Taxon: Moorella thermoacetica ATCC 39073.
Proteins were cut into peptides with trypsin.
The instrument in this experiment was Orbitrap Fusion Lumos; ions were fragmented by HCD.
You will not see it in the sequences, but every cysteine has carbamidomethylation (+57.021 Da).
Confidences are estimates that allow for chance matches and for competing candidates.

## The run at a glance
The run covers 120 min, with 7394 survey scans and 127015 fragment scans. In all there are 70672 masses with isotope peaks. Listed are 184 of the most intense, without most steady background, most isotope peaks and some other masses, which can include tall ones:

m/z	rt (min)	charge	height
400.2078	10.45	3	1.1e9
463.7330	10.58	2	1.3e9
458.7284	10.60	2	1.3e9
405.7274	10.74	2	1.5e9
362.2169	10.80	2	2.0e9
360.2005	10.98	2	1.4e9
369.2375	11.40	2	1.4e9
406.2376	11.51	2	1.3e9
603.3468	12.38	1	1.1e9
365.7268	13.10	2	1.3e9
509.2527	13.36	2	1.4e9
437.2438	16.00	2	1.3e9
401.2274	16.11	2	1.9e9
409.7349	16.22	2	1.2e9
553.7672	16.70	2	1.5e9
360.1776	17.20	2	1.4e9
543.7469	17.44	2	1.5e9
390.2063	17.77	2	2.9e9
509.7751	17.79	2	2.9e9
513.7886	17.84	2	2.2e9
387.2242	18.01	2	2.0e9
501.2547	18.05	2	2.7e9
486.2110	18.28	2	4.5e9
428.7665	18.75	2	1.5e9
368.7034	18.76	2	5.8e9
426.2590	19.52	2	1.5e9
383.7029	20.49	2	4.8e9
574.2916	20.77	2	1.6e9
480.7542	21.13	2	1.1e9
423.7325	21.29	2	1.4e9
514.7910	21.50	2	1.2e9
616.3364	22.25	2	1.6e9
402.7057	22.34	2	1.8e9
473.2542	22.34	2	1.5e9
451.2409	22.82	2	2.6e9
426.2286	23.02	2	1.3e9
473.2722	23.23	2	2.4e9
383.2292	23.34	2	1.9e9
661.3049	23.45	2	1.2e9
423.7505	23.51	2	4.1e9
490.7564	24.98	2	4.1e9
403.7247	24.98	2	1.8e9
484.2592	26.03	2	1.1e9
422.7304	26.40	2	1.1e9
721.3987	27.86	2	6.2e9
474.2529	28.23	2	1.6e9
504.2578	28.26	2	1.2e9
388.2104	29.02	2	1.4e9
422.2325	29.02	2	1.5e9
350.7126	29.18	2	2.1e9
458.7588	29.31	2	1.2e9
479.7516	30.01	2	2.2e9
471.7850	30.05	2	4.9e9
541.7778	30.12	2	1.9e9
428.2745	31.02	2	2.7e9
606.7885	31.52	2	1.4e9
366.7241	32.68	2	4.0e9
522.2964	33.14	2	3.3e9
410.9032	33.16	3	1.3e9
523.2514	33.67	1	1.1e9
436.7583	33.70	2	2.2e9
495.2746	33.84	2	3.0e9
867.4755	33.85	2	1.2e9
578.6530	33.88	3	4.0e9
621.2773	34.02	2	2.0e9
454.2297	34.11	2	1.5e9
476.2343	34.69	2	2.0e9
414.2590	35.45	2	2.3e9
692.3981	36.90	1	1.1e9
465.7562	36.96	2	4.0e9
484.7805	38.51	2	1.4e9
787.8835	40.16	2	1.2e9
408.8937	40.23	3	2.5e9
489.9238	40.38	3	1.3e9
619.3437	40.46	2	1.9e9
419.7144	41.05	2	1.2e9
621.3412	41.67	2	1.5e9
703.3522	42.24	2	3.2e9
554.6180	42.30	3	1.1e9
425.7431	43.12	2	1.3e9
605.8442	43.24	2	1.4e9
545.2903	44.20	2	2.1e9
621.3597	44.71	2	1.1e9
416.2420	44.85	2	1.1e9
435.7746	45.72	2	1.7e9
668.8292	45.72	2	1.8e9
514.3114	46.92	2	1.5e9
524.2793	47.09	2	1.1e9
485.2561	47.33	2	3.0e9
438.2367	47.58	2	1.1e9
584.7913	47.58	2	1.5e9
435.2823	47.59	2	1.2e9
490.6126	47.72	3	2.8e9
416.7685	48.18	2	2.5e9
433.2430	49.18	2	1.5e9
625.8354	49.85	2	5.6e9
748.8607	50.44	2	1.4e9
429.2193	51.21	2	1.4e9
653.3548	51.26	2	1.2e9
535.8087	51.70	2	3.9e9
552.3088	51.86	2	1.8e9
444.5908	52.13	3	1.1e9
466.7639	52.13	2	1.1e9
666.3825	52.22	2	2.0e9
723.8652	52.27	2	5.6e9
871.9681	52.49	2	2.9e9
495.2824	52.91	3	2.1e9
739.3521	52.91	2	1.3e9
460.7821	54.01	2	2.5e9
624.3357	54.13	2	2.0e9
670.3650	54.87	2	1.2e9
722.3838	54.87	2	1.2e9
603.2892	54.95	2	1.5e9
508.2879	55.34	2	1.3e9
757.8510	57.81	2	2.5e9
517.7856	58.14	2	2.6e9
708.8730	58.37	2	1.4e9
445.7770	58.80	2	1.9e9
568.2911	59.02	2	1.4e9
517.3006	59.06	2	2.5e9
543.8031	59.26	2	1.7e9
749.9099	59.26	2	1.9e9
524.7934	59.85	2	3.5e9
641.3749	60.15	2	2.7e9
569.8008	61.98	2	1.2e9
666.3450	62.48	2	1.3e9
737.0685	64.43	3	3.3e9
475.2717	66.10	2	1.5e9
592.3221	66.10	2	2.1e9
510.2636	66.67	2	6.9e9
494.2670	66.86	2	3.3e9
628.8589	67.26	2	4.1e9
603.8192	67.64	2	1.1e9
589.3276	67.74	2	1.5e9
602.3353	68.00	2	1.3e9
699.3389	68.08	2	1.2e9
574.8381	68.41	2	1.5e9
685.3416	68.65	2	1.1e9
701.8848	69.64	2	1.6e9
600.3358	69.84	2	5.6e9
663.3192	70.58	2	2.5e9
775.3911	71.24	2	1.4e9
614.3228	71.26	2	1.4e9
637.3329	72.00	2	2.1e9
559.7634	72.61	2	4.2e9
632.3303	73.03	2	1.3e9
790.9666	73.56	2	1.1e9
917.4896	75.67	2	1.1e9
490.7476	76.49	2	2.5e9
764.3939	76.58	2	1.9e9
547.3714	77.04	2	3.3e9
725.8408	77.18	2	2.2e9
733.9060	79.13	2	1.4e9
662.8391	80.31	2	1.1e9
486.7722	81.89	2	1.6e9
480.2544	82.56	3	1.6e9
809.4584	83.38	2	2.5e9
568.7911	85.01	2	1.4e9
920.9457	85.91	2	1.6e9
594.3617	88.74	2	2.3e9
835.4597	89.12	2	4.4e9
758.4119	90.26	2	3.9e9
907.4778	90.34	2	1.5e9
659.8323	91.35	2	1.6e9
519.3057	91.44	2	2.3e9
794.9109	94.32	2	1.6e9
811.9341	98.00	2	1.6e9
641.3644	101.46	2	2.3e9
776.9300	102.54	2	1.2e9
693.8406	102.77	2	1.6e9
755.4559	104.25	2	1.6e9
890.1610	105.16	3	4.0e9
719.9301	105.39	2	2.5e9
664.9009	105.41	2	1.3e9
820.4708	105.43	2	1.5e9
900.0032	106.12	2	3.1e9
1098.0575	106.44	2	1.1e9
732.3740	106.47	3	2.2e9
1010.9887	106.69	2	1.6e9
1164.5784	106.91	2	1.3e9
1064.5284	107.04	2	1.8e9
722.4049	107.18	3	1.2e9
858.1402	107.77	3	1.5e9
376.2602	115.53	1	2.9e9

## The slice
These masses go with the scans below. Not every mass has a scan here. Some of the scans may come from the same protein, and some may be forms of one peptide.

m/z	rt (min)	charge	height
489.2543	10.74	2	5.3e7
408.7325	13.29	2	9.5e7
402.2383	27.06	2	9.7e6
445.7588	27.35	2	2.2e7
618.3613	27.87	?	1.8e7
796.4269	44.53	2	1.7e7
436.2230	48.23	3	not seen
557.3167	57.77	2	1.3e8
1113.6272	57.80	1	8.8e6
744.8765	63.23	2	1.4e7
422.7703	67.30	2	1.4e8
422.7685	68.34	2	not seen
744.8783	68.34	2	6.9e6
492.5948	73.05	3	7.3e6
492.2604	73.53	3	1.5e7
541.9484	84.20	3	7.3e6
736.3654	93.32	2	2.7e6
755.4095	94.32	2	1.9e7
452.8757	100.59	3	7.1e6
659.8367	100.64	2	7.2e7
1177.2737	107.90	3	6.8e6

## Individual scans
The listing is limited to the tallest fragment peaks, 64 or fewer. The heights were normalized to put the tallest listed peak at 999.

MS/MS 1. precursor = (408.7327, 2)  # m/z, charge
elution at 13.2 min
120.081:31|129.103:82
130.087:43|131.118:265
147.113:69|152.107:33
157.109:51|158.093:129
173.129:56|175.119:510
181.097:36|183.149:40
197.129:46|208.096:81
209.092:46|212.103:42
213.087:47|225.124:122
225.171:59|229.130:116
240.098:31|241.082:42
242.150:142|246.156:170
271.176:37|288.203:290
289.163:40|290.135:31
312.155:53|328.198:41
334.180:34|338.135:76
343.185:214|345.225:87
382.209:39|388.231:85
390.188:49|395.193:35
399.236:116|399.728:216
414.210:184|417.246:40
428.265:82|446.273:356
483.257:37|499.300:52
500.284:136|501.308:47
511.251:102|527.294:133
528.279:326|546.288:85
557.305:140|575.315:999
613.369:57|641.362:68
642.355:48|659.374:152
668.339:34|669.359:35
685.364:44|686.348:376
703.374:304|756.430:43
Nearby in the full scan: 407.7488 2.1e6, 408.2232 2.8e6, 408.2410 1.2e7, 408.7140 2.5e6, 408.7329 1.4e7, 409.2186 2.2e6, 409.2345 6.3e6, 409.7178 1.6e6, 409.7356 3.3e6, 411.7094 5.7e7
Ion assignments:
ion	m/z
y1	175.119
y2	246.156
y3	345.225
y4	446.273
y5	575.315
y6	703.374
b2	242.150
y1-H2O	157.109
y1-NH3	158.093
y2-NH3	229.130
y3-NH3	328.198
y4-H2O	428.265
y5-H2O	557.305
y6-H2O	685.364
y6-NH3	686.348
y6-H2O 2+	343.185
b2-NH3	225.124
precursor-H2O 2+	399.728
Top hit: LQETVAR (99%)
From: Phenylacetate-coenzyme A ligase (Moth_2278, Q2RG74)

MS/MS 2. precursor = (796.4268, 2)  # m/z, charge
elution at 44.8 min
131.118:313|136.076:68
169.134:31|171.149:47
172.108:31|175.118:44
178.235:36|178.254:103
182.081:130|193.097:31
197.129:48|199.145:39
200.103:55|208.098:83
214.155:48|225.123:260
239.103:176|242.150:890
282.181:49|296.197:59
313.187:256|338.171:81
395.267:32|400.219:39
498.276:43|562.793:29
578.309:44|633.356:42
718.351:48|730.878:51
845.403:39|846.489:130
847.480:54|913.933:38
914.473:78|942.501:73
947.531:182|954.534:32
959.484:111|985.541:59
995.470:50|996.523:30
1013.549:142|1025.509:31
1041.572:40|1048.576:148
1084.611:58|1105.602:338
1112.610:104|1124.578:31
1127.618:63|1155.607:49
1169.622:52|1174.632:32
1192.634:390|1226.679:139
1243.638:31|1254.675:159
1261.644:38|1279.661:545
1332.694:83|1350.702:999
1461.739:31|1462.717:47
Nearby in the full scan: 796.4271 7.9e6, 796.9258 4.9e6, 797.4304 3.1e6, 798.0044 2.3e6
Ion assignments:
ion	m/z
y1	182.081
y2	239.103
y3	338.171
y6	633.356
y8	846.489
y9	947.531
y10	1048.576
y11	1105.602
y12	1192.634
y13	1279.661
y14	1350.702
b2	242.150
b3	313.187
b4	400.219
b10	959.484
b12	1155.607
b12 2+	578.309
b13	1254.675
y12-H2O	1174.632
y13-H2O	1261.644
y14-H2O	1332.694
y15-NH3	1461.739
y15-H2O 2+	730.878
b2-NH3	225.123
a2	214.155
a12	1127.618
a13	1226.679
internal-PV-CO	169.134
internal-VV-CO	171.149
internal-QA-CO	172.108
internal-PV	197.129
internal-VV	199.145
internal-QA	200.103
internal-PVV	296.197
internal-PVVV	395.267
immonium Y	136.076
Top hit: LQASSGTTGRPVVVGY (99%)
From: Phenylacetate-coenzyme A ligase (Moth_2278, Q2RG74)

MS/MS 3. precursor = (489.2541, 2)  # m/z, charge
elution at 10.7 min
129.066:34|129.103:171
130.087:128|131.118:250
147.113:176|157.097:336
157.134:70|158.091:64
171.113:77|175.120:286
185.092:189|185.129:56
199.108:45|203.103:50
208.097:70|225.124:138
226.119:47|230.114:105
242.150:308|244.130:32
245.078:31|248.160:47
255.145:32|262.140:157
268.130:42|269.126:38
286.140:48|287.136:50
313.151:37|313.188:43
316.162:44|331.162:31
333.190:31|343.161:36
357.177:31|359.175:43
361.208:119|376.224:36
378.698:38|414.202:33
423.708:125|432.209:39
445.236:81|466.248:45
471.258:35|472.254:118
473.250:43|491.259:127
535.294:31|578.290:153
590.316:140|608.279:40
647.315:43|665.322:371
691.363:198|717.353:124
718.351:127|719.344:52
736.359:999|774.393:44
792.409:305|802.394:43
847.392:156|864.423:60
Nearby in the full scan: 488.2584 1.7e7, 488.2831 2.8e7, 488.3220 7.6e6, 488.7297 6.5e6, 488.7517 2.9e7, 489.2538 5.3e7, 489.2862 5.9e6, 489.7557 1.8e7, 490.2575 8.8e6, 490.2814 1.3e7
Relative to scan 2, this peptide measures about 614.35 Da lighter. Shared peaks include that scan's b2 and b3. Moved by the same mass: that scan's y9 to 333.190 (y3 here), y11 to 491.259 (y5 here), y12 to 578.290 (y6 here), y13 to 665.322 (y7 here), y14 to 736.359 (y8 here).
Ion assignments:
ion	m/z
y1	175.120
y3	333.190
y5	491.259
y6	578.290
y7	665.322
y8	736.359
y9	864.423
b2	242.150
b3	313.188
y1-NH3	158.091
y3-NH3	316.162
y5-H2O	473.250
y7-H2O	647.315
y8-H2O	718.351
y8-NH3	719.344
y9-NH3	847.392
y9-H2O 2+	423.708
b2-NH3	225.124
internal-TT-H2O	185.092
internal-TT	203.103
internal-QAS-H2O	269.126
internal-QAS	287.136
Top hit: LQASSGTTGR (99%)
From: Phenylacetate-coenzyme A ligase (Moth_2278, Q2RG74)

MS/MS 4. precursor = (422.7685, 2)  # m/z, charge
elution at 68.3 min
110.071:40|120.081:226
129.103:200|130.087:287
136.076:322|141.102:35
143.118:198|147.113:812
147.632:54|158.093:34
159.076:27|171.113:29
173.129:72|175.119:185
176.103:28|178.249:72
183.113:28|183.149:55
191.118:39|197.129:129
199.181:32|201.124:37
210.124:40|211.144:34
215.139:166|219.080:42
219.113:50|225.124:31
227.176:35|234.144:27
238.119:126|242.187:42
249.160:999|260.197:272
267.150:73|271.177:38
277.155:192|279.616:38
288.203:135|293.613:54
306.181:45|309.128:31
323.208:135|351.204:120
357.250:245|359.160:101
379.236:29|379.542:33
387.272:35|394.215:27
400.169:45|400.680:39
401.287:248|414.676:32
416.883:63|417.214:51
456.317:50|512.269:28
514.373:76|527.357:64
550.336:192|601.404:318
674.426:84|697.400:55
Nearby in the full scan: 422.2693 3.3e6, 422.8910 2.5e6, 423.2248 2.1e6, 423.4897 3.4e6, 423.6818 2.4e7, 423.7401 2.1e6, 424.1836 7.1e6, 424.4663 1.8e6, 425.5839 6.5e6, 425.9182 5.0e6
Ion assignments:
ion	m/z
y1	147.113
y2	260.197
y3	357.250
y4	456.317
y5	527.357
y6	674.426
b2	171.113
y1-H2O	129.103
y1-NH3	130.087
y2-H2O	242.187
a2	143.118
immonium F	120.081
Top hit: GLFAVPLK (99%)
From: Phenylacetate-coenzyme A ligase (Moth_2278, Q2RG74)

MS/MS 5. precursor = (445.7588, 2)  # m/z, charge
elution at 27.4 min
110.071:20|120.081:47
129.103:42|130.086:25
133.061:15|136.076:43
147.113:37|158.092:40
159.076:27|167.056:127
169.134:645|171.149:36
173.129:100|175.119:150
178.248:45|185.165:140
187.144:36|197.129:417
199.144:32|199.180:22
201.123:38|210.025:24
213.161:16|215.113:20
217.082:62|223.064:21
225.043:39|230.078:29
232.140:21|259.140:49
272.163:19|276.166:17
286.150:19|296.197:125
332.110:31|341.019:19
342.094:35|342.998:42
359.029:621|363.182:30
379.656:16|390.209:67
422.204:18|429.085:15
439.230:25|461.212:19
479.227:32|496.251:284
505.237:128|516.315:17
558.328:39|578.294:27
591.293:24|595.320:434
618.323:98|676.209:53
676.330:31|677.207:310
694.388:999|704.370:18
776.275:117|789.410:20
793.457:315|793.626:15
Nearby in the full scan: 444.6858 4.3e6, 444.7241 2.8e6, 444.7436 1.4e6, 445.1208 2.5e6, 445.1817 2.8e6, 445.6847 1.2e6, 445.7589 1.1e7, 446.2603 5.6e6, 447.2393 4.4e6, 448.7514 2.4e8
Ion assignments:
ion	m/z
y1	175.119
y2	276.166
y3	439.230
y4	496.251
y5	595.320
y6	694.388
y7	793.457
b2	197.129
b3	296.197
y1-NH3	158.092
y2-NH3	259.140
y3-NH3	422.204
y4-NH3	479.227
y5-NH3	578.294
a2	169.134
internal-VV-CO	171.149
internal-VV	199.144
immonium Y	136.076
Top hit: PVVVGYTR (99%)
From: Phenylacetate-coenzyme A ligase (Moth_2278, Q2RG74)

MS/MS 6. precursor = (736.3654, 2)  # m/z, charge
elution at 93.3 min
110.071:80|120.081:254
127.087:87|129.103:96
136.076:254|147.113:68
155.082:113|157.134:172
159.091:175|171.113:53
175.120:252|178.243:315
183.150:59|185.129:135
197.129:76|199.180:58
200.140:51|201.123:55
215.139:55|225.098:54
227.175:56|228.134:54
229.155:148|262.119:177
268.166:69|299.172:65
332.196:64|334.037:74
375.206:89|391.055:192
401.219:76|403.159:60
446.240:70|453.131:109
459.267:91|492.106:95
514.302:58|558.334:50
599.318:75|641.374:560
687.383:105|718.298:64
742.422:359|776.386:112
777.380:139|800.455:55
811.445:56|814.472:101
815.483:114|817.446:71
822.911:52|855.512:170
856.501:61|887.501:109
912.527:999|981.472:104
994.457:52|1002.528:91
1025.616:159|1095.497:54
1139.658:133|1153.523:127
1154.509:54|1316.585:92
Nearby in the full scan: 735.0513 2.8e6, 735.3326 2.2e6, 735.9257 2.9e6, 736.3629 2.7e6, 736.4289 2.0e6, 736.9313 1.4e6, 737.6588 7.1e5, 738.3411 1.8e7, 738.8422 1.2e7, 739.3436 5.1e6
Ion assignments:
ion	m/z
y1	175.120
y4	459.267
y5	558.334
y6	687.383
y7	800.455
y8	887.501
y9	1002.528
a2	155.082
immonium W	159.091
Top hit: [-17.0265]-QATWDSLEVGQVR (90%)
From: 4-hydroxy-3-methylbut-2-enyl diphosphate reductase (ispH, A0A1J5NY86, Neomoorella thermoacetica)

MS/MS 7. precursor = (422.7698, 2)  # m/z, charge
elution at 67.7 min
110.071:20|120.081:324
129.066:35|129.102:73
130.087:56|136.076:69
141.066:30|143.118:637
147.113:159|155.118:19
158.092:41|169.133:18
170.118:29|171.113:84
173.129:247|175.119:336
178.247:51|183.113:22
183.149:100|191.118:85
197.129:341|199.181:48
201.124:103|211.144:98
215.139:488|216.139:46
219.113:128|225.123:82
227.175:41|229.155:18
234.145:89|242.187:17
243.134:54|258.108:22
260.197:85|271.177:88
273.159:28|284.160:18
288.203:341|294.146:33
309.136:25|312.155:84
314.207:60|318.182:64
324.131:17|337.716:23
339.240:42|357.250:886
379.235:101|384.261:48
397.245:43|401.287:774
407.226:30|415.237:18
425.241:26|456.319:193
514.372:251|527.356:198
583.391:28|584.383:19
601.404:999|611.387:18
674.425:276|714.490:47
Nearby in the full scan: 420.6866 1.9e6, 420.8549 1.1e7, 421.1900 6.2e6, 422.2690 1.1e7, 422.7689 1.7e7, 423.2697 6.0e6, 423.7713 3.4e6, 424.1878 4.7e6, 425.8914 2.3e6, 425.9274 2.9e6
Same precursor as scan 4. Shared peaks include that scan's b2, y1, y2, y3, y4, y5 and y6.
Ion assignments:
ion	m/z
y1	147.113
y2	260.197
y3	357.250
y4	456.319
y5	527.356
y6	674.425
y6 2+	337.716
b2	171.113
b3	318.182
y1-H2O	129.102
y1-NH3	130.087
y2-H2O	242.187
y3-H2O	339.240
a2	143.118
internal-FAVP	415.237
immonium F	120.081
Top hit: GLFAVPLK (98%)
From: Phenylacetate-coenzyme A ligase (Moth_2278, Q2RG74)

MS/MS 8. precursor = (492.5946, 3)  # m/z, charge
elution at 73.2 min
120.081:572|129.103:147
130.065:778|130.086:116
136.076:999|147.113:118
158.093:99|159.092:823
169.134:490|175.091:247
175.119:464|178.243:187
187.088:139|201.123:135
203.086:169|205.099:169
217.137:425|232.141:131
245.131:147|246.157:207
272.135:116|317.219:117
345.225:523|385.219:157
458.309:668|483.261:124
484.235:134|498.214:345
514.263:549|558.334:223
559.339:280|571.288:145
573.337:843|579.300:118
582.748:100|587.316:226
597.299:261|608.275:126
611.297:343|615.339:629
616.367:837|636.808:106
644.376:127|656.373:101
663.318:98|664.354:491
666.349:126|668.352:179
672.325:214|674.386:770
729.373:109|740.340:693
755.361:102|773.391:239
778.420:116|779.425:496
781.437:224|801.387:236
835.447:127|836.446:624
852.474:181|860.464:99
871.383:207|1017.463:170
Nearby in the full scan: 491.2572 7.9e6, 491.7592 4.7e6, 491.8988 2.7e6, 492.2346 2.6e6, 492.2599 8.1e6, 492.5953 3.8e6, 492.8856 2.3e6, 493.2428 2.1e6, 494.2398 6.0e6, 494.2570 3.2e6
Ion assignments:
ion	m/z
y1	175.119
y2	246.157
y3	345.225
y4	458.309
y5	573.337
y6	674.386
y7	860.464
b2	272.135
b3	385.219
b4	514.263
b6	801.387
b8	1017.463
y1-NH3	158.093
y6-H2O	656.373
b5-H2O	597.299
a6	773.391
immonium W	159.092
Top hit: RDLETWTDLVAR as its M+1 isotope (99%)
From: Phenylacetate-coenzyme A ligase (Moth_2278, Q2RG74)

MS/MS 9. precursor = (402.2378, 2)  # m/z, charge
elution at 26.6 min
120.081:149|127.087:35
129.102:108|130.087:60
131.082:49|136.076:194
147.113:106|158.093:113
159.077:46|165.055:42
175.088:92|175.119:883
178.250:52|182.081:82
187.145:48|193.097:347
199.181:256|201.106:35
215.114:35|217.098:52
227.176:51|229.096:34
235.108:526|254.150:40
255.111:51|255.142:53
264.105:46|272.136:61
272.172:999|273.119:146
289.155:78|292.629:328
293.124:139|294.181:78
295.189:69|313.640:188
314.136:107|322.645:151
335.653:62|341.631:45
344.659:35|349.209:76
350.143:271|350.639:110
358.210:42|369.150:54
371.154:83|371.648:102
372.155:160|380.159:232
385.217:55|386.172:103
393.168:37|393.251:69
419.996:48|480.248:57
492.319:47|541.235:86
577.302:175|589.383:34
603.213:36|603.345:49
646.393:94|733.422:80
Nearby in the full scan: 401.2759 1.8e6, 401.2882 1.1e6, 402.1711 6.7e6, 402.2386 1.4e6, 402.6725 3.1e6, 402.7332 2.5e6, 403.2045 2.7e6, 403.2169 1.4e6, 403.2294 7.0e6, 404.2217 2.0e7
Ion assignments:
ion	m/z
y1	147.113
y3	349.209
y4	480.248
y5	577.302
y5 2+	289.155
b2	227.176
y1-H2O	129.102
y1-NH3	130.087
a2	199.181
Top hit: LLPMTTK (90%)
From: Phenylacetate-coenzyme A ligase (Moth_2278, Q2RG74)

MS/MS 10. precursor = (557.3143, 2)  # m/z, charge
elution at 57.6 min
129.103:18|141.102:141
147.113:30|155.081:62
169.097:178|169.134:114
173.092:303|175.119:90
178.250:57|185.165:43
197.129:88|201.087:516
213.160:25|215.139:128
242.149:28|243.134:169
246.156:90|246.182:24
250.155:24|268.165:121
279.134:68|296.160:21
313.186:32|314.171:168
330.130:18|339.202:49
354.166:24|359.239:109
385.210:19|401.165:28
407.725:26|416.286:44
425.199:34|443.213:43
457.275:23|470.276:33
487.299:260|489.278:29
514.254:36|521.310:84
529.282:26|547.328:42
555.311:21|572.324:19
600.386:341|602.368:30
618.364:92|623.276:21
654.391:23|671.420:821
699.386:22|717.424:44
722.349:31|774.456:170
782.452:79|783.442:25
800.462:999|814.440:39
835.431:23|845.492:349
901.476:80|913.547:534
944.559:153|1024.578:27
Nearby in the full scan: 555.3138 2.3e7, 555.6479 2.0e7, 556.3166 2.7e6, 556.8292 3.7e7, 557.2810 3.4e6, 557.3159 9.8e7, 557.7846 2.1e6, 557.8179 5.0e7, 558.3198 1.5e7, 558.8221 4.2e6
Ion assignments:
ion	m/z
y1	175.119
y2	246.156
y3	359.239
y4	487.299
y5	600.386
y6	671.420
y7	800.462
y8	913.547
y8 2+	457.275
b2	201.087
b3	314.171
b4	443.213
b5	514.254
y4-NH3	470.276
y6-NH3	654.391
y7-H2O	782.452
y7-NH3	783.442
y9-H2O	1024.578
b3-H2O	296.160
b4-H2O	425.199
a2	173.092
internal-EI-CO	215.139
internal-LQ	242.149
internal-EI	243.134
internal-ALQ	313.186
Top hit: AEIEALQLAR (90%)
From: Phenylacetate-coenzyme A ligase (Moth_2278, Q2RG74)
Probable co-eluting peptide: APVAGVAMGLVK/2 at m/z 556.83, with y1 147.113, b2 169.097, y2 246.182, b3 268.165, b4 339.202, y4 416.286, y5 547.328, y6 618.364, y8 774.456, y9 845.492, y10 944.559

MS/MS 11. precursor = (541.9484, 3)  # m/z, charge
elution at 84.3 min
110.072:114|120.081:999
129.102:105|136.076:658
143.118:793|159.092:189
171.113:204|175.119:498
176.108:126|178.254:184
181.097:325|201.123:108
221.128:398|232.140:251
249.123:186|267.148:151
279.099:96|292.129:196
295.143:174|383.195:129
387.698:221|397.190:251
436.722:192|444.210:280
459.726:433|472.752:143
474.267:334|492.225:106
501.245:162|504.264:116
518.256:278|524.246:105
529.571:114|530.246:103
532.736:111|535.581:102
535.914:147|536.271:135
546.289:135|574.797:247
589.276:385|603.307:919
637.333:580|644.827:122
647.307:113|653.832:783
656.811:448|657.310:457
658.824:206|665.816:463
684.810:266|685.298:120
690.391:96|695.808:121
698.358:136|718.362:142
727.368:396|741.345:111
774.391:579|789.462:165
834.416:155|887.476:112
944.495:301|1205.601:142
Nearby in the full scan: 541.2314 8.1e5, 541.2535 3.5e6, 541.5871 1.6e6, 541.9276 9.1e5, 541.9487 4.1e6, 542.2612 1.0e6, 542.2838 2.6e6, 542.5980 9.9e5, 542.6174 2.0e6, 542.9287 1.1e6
Ion assignments:
ion	m/z
y1	175.119
y4	474.267
y5	637.333
y6	774.391
y6 2+	387.698
y7	887.476
y8	944.495
y8 2+	472.752
y9 2+	546.289
y10 2+	574.797
y11	1205.601
y11 2+	603.307
y12 2+	653.832
y13 2+	727.368
b2	171.113
y12-H2O 2+	644.827
y13-H2O 2+	718.362
a2	143.118
precursor-NH3 3+	536.271
internal-FT-CO	221.128
internal-FT	249.123
immonium H	110.072
immonium F	120.081
immonium Y	136.076
Top hit: GLFTGGFGLHYGLER (99%)
From: Phenylacetate-coenzyme A ligase (Moth_2278, Q2RG74)

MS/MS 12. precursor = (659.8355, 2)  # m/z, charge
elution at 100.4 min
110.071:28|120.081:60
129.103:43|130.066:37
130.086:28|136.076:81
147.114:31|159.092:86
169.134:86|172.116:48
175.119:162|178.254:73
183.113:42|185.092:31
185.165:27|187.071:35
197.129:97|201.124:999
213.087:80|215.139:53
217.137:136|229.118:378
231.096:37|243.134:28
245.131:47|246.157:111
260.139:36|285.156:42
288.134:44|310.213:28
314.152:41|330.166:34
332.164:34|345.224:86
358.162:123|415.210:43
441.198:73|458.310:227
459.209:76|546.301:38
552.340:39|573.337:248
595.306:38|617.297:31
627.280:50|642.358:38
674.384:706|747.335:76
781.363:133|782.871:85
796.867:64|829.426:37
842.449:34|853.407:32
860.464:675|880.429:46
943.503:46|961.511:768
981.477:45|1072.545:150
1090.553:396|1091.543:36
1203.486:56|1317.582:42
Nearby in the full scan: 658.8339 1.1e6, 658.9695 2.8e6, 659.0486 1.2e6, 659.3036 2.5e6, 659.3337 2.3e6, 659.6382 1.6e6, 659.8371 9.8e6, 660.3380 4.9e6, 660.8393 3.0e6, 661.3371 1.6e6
Ion assignments:
ion	m/z
y1	175.119
y2	246.157
y3	345.224
y4	458.310
y5	573.337
y6	674.384
y7	860.464
y8	961.511
y9	1090.553
b2	229.118
b3	358.162
b4	459.209
y7-H2O	842.449
y8-H2O	943.503
y9-H2O	1072.545
b4-H2O	441.198
b5-H2O	627.280
a2	201.124
a3	330.166
internal-ET-H2O	213.087
internal-LE-CO	215.139
internal-ET	231.096
internal-LE	243.134
internal-TW-CO	260.139
internal-TW	288.134
immonium W	159.092
Top hit: DLETWTDLVAR (99%)
From: Phenylacetate-coenzyme A ligase (Moth_2278, Q2RG74)

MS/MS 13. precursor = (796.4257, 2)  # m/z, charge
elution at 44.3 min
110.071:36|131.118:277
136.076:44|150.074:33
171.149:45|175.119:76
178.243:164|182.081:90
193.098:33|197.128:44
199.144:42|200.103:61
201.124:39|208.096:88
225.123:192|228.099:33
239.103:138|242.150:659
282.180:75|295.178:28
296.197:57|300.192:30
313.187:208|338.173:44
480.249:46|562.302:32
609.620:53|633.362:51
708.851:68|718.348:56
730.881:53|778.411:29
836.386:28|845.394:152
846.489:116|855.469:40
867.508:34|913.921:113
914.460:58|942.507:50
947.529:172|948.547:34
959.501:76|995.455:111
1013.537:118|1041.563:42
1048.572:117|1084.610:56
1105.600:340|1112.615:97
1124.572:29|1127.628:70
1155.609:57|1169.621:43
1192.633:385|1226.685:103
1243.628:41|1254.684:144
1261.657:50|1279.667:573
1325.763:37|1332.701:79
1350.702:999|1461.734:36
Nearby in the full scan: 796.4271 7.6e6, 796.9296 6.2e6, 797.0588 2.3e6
Same precursor as scan 2. The peaks in common include that scan's y6, y8, y9, y10, y11, y12, y13 and y14.
Ion assignments:
ion	m/z
y1	182.081
y2	239.103
y3	338.173
y6	633.362
y8	846.489
y9	947.529
y10	1048.572
y11	1105.600
y12	1192.633
y13	1279.667
y14	1350.702
b2	242.150
b3	313.187
b10	959.501
b10 2+	480.249
b12	1155.609
b13	1254.684
y13-H2O	1261.657
y14-H2O	1332.701
y15-NH3	1461.734
y15-H2O 2+	730.881
b2-NH3	225.123
b3-H2O	295.178
a13	1226.685
internal-VV-CO	171.149
internal-PV	197.128
internal-VV	199.144
internal-QA	200.103
internal-PVV	296.197
immonium Y	136.076
Top hit: LQASSGTTGRPVVVGY (99%)
From: Phenylacetate-coenzyme A ligase (Moth_2278, Q2RG74)

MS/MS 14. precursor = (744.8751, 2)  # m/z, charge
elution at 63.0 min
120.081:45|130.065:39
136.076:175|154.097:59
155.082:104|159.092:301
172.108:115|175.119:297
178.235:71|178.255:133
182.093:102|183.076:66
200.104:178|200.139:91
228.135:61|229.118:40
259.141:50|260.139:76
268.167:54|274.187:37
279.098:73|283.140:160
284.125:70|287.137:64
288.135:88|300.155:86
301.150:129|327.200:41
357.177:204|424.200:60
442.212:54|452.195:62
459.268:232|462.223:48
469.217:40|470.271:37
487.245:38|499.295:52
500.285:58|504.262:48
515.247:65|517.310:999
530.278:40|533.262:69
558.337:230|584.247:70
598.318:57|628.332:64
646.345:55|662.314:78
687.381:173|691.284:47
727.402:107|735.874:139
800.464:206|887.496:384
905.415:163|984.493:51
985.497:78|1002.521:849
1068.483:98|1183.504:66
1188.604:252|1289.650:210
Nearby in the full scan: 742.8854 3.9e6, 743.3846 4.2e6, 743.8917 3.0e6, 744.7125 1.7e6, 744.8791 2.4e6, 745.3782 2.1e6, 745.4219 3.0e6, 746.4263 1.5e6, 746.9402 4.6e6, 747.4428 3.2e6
Compared with scan 6, the neutral mass is about 17.02 Da heavier. The peaks in common include scan 6's y1, y4, y5, y6, y7, y8 and y9.
Ion assignments:
ion	m/z
y1	175.119
y2	274.187
y4	459.268
y5	558.337
y6	687.381
y7	800.464
y8	887.496
y9	1002.521
y10	1188.604
y11	1289.650
b2	200.104
b3	301.150
y9-NH3	985.497
b2-H2O	182.093
b2-NH3	183.076
b3-H2O	283.140
b3-NH3	284.125
b4-H2O	469.217
b5-H2O	584.247
a2	172.108
precursor-H2O 2+	735.874
internal-QV-CO	200.139
internal-QV	228.135
internal-EV	229.118
internal-TW-CO	260.139
internal-TW	288.135
immonium W	159.092
Top hit: QATWDSLEVGQVR (99%)
From: 4-hydroxy-3-methylbut-2-enyl diphosphate reductase (ispH, A0A1J5NY86, Neomoorella thermoacetica)

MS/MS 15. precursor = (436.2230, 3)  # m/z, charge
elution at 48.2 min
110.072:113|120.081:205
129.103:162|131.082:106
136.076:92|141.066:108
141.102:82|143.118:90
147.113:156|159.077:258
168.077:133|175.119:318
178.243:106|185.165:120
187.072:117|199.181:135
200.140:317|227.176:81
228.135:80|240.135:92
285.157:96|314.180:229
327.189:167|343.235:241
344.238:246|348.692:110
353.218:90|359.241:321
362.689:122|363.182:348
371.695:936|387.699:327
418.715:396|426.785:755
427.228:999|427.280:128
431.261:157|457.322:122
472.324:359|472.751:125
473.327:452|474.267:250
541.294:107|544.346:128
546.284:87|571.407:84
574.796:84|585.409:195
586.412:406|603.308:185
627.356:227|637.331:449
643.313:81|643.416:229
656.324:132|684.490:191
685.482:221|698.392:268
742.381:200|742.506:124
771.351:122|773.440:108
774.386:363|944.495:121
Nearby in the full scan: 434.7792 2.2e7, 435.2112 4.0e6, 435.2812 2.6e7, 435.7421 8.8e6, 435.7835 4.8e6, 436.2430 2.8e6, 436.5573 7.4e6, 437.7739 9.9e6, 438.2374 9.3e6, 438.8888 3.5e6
Relative to scan 11, this peptide measures about 317.18 Da lighter. Shared peaks include that scan's y5, y6, y6 2+, y8, y8 2+, y9 2+, y10 2+ and y11 2+.
Ion assignments:
ion	m/z
y1	175.119
y4	474.267
y5	637.331
y6	774.386
y6 2+	387.699
y8	944.495
y8 2+	472.751
y9 2+	546.284
y10 2+	574.796
y11 2+	603.308
b2	159.077
b2-H2O	141.066
a2	131.082
immonium H	110.072
immonium F	120.081
immonium Y	136.076
Top hit: TGGFGLHYGLER (99%)
From: Phenylacetate-coenzyme A ligase (Moth_2278, Q2RG74)

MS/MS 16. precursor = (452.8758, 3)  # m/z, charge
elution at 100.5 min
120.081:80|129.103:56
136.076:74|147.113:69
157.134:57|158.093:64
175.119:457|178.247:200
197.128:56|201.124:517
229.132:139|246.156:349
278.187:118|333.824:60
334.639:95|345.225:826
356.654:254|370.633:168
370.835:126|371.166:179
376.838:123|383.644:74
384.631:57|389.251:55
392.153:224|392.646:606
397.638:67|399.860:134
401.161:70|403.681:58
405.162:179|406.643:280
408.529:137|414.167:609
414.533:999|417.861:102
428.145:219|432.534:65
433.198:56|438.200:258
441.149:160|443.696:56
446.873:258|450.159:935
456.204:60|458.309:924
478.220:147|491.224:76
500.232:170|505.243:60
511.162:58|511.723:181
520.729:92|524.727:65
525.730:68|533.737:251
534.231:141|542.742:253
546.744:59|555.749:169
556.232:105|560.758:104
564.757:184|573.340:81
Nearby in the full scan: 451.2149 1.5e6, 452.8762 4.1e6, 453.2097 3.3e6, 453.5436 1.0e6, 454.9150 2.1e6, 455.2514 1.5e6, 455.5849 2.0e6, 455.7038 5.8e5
Against scan 12, this peptide measures about 37.95 Da heavier. Shared peaks include scan 12's y1, y2, y3 and y4.
Ion assignments:
ion	m/z
y1	175.119
y2	246.156
y3	345.225
y4	458.309
y8 2+	500.232
y8 3+	333.824
y9 2+	564.757
y9 3+	376.838
y10 3+	414.533
y1-NH3	158.093
y2-NH3	229.132
y8-H2O 2+	491.224
y9-H2O 2+	555.749
a2	201.124
precursor-H2O 3+	446.873
Top hit: DLETWTDLVAR + a calcium ion in place of two protons (+37.947 Da) (site open) (90%)
From: Phenylacetate-coenzyme A ligase (Moth_2278, Q2RG74)

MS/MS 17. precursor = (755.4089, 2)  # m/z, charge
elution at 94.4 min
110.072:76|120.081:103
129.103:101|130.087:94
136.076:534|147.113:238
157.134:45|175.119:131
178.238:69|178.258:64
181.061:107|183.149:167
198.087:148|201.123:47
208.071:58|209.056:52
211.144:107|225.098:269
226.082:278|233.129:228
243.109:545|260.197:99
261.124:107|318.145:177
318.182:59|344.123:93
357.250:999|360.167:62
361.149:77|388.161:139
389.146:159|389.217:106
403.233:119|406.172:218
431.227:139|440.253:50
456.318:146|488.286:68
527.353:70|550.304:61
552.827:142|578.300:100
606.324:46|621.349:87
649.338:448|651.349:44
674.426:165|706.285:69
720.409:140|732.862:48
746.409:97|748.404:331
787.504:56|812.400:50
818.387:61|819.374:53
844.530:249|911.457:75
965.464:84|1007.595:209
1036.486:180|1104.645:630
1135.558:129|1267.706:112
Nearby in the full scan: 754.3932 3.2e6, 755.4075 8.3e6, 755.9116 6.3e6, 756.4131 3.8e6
Against scan 7, the neutral mass is about 665.28 Da heavier. Shared peaks include scan 7's y1, y2, y3, y4, y5 and y6.
Ion assignments:
ion	m/z
y1	147.113
y2	260.197
y3	357.250
y4	456.318
y5	527.353
y6	674.426
y7	787.504
y8	844.530
y9	1007.595
y10	1104.645
y10 2+	552.827
y11	1267.706
b2	243.109
b3	406.172
y1-H2O	129.103
y1-NH3	130.087
b2-H2O	225.098
b2-NH3	226.082
b3-H2O	388.161
b3-NH3	389.146
b6-NH3	706.285
b7-H2O	818.387
b7-NH3	819.374
b9-H2O	1036.486
b10-H2O	1135.558
precursor-H2O 2+	746.409
internal-PL-CO	183.149
internal-PL	211.144
internal-YP-CO	233.129
internal-YP	261.124
internal-PYG	318.145
internal-GLF	318.182
internal-GLFA	389.217
internal-PYGL	431.227
internal-PYGLF	578.300
internal-PYGLFA	649.338
immonium F	120.081
immonium Y	136.076
Top hit: QNYPYGLFAVPLK (99%)
From: Phenylacetate-coenzyme A ligase (Moth_2278, Q2RG74)

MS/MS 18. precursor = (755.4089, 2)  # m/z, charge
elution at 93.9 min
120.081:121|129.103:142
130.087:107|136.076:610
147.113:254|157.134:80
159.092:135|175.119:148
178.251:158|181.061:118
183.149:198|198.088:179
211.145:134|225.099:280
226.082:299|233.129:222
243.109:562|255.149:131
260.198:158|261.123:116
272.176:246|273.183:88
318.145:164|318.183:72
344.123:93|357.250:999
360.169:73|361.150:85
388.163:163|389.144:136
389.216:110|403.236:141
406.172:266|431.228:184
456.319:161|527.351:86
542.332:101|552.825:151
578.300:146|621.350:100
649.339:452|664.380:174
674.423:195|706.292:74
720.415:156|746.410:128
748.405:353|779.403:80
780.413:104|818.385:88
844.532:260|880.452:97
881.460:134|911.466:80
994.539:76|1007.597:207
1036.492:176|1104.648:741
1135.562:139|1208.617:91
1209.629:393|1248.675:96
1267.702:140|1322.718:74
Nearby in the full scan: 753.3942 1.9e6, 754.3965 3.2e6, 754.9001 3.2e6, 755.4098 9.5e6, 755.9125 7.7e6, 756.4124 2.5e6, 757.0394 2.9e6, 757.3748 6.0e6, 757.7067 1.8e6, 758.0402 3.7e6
Same precursor as scan 17 and at about the same time. The peaks in common include scan 17's y4, y5, y6, y8, y9, y10, y10 2+ and y11.
Ion assignments:
ion	m/z
y1	147.113
y2	260.198
y3	357.250
y4	456.319
y5	527.351
y6	674.423
y8	844.532
y9	1007.597
y10	1104.648
y10 2+	552.825
y11	1267.702
b2	243.109
b3	406.172
y1-H2O	129.103
y1-NH3	130.087
b2-H2O	225.099
b2-NH3	226.082
b3-H2O	388.163
b3-NH3	389.144
b6-NH3	706.292
b7-H2O	818.385
b9-H2O	1036.492
b10-H2O	1135.562
precursor-H2O 2+	746.410
internal-PL-CO	183.149
internal-PL	211.145
internal-YP-CO	233.129
internal-YP	261.123
internal-PYG	318.145
internal-GLF	318.183
internal-GLFA	389.216
internal-PYGL	431.228
internal-PYGLF	578.300
internal-PYGLFA	649.339
immonium F	120.081
immonium Y	136.076
Top hit: QNYPYGLFAVPLK (99%)
From: Phenylacetate-coenzyme A ligase (Moth_2278, Q2RG74)

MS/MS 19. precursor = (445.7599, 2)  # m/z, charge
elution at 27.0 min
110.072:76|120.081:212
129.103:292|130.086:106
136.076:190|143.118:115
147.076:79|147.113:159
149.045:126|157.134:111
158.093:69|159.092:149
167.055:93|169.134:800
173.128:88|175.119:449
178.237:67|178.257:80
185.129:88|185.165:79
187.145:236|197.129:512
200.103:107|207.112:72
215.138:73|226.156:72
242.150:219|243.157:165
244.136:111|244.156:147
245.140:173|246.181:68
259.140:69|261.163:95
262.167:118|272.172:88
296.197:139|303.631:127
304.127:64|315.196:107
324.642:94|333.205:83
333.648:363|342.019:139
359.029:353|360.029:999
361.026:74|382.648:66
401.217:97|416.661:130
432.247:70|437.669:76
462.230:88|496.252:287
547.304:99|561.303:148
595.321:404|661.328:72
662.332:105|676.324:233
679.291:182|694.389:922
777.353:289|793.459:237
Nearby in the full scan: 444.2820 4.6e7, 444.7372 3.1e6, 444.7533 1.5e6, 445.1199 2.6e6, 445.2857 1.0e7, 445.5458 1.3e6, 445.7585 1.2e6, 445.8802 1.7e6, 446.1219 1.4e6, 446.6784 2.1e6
The same precursor as scan 5 and at about the same time. The peaks in common include scan 5's b2, b3, y1, y4, y5, y6 and y7.
Ion assignments:
ion	m/z
y1	175.119
y4	496.252
y5	595.321
y6	694.389
y7	793.459
b2	197.129
b3	296.197
y1-NH3	158.093
y2-NH3	259.140
a2	169.134
immonium Y	136.076
Top hit: PVVVGYTR (99%)
From: Phenylacetate-coenzyme A ligase (Moth_2278, Q2RG74)

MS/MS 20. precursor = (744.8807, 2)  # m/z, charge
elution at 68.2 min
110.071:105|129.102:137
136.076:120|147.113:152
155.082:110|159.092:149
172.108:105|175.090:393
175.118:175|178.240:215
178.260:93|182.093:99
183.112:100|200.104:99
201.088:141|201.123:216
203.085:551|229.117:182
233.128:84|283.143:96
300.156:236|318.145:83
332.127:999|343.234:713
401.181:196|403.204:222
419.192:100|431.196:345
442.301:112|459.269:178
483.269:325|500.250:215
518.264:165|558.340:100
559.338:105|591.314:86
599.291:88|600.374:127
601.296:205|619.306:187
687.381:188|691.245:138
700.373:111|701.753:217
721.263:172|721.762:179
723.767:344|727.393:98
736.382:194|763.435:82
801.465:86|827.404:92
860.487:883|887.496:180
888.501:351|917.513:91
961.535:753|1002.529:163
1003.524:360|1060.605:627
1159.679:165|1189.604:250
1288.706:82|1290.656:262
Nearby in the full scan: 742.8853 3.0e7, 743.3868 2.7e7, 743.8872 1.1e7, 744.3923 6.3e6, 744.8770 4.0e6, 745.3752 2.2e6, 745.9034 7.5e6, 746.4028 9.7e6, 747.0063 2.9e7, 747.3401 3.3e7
The same precursor as scan 14, but 5 min later. Shared peaks include that scan's b2, y1, y4, y5, y6, y8 and y9.
Ion assignments:
ion	m/z
y1	175.118
y4	459.269
y5	558.340
y6	687.381
y8	887.496
y9	1002.529
b2	200.104
b2-H2O	182.093
b3-H2O	283.143
a2	172.108
immonium W	159.092
Top hit: QATWDSLEVGQVR (90%)
From: 4-hydroxy-3-methylbut-2-enyl diphosphate reductase (ispH, A0A1J5NY86, Neomoorella thermoacetica)

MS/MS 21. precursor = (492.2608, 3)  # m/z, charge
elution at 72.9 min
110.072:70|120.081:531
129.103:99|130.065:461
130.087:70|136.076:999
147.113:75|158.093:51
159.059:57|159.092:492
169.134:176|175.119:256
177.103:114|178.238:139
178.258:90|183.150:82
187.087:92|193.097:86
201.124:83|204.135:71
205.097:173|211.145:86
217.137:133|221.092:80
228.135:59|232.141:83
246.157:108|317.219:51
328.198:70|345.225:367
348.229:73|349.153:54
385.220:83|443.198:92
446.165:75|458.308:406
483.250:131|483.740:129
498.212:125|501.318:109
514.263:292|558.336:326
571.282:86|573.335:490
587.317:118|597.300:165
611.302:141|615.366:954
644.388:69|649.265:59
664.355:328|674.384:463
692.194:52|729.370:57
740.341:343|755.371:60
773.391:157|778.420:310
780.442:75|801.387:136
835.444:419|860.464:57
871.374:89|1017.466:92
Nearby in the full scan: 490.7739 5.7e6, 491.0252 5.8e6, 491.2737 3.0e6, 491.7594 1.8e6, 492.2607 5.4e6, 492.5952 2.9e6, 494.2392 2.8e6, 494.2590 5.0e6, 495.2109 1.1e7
Compared with scan 12, this peptide measures about 156.10 Da heavier. Shared peaks include scan 12's y1, y2, y3, y4, y5, y6 and y7. Moved by the same mass: that scan's b2 to 385.220 (b3 here), b3 to 514.263 (b4 here).
Ion assignments:
ion	m/z
y1	175.119
y2	246.157
y3	345.225
y4	458.308
y5	573.335
y6	674.384
y7	860.464
b3	385.220
b4	514.263
b6	801.387
b8	1017.466
y1-NH3	158.093
y3-NH3	328.198
b5-H2O	597.300
a6	773.391
immonium W	159.092
Top hit: RDLETWTDLVAR (99%)
From: Phenylacetate-coenzyme A ligase (Moth_2278, Q2RG74)

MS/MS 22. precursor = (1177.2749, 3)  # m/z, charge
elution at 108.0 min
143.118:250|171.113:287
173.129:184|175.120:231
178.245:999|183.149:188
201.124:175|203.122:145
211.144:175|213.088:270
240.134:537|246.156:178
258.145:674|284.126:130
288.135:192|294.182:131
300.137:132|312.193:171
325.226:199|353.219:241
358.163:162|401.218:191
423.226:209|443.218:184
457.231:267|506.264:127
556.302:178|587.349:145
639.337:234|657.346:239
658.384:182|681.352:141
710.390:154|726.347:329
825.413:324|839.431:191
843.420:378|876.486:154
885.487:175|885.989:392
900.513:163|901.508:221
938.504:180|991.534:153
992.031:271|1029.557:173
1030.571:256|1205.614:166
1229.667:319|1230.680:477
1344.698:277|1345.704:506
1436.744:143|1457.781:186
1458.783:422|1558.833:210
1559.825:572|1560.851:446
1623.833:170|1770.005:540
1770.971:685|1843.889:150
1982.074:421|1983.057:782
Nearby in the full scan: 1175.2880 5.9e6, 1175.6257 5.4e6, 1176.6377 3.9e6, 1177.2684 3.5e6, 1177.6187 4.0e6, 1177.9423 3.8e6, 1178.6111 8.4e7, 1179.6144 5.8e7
Ion assignments:
ion	m/z
y1	175.120
y11	1205.614
y15	1623.833
y17	1843.889
b3-H2O	300.137
a2	203.122
Top hit: MVSLAGVTPADVAQVVFGYGLFTGGFGLHYGLER as its M+1 isotope (55%); alternatively AVAVYHGLAENRM[+15.9949]CLPYLIAQLEKSNFHLR (5%)
More than one peptide fits the precursor and some of the fragments.
From: Phenylacetate-coenzyme A ligase (Moth_2278, Q2RG74), if the peptide is right

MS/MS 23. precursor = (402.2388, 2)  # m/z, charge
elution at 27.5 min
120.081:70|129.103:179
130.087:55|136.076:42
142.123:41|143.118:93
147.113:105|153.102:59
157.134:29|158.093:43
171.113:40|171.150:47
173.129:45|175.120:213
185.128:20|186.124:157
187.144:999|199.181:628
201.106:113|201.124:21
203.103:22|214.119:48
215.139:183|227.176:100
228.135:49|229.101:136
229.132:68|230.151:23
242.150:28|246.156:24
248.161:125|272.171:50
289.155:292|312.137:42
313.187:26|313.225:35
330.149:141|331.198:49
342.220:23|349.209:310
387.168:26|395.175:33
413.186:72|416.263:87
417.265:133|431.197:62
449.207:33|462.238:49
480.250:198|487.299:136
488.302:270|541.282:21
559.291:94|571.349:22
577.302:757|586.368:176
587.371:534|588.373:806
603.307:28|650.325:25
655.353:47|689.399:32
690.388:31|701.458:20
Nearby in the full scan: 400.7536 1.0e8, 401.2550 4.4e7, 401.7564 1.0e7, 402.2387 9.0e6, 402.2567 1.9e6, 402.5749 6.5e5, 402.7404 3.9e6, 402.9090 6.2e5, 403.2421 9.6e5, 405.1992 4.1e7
Same precursor as scan 9. Shared peaks include scan 9's b2, y1, y3, y4, y5 and y5 2+.
Ion assignments:
ion	m/z
y1	147.113
y2	248.161
y3	349.209
y4	480.250
y5	577.302
y5 2+	289.155
y6	690.388
b2	227.176
y1-H2O	129.103
y1-NH3	130.087
y2-H2O	230.151
y3-H2O	331.198
y4-H2O	462.238
y5-H2O	559.291
a2	199.181
internal-PMT-H2O	312.137
internal-PMT	330.149
internal-PMTT	431.197
Top hit: LLPMTTK (99%)
From: Phenylacetate-coenzyme A ligase (Moth_2278, Q2RG74)

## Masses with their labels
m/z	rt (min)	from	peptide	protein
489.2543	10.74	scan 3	LQASSGTTGR	Phenylacetate-coenzyme A ligase (Q2RG74)
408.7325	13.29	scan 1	LQETVAR	Phenylacetate-coenzyme A ligase (Q2RG74)
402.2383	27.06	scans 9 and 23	LLPMTTK	Phenylacetate-coenzyme A ligase (Q2RG74)
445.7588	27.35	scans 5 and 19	PVVVGYTR	Phenylacetate-coenzyme A ligase (Q2RG74)
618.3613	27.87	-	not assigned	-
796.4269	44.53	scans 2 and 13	LQASSGTTGRPVVVGY	Phenylacetate-coenzyme A ligase (Q2RG74)
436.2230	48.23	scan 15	TGGFGLHYGLER	Phenylacetate-coenzyme A ligase (Q2RG74)
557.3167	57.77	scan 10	AEIEALQLAR	Phenylacetate-coenzyme A ligase (Q2RG74)
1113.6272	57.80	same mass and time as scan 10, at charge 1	AEIEALQLAR	Phenylacetate-coenzyme A ligase (Q2RG74)
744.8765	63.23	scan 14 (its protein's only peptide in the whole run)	QATWDSLEVGQVR	ispH (rests on one peptide)
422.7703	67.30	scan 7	GLFAVPLK	Phenylacetate-coenzyme A ligase (Q2RG74)
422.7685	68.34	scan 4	GLFAVPLK	Phenylacetate-coenzyme A ligase (Q2RG74)
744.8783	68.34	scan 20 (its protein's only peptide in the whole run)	QATWDSLEVGQVR	ispH (rests on one peptide)
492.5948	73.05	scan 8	RDLETWTDLVAR as its M+1 isotope	Phenylacetate-coenzyme A ligase (Q2RG74)
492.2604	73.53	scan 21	RDLETWTDLVAR	Phenylacetate-coenzyme A ligase (Q2RG74)
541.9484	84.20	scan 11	GLFTGGFGLHYGLER	Phenylacetate-coenzyme A ligase (Q2RG74)
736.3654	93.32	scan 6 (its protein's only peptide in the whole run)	[-17.0265]-QATWDSLEVGQVR	ispH (rests on one peptide)
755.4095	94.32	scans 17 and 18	QNYPYGLFAVPLK	Phenylacetate-coenzyme A ligase (Q2RG74)
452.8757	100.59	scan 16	DLETWTDLVAR, carrying a calcium ion in place of two protons (+37.947 Da) at an undetermined site	Phenylacetate-coenzyme A ligase (Q2RG74)
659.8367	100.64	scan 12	DLETWTDLVAR	Phenylacetate-coenzyme A ligase (Q2RG74)
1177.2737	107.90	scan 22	MVSLAGVTPADVAQVVFGYGLFTGGFGLHYGLER as its M+1 isotope (uncertain)	Phenylacetate-coenzyme A ligase (Q2RG74), if the peptide is right

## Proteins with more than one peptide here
- Scans 1, 2, 3, 4, 5, 7, 8, 9, 10, 11, 12, 13, 15, 16, 17, 18, 19, 21 and 23: 12 peptides of Phenylacetate-coenzyme A ligase (Moth_2278, Q2RG74). These scans cover residues 13-29, 59-65, 70-82, 87-116 and 136-150 of its 430 residues. Scan 22 may belong here too.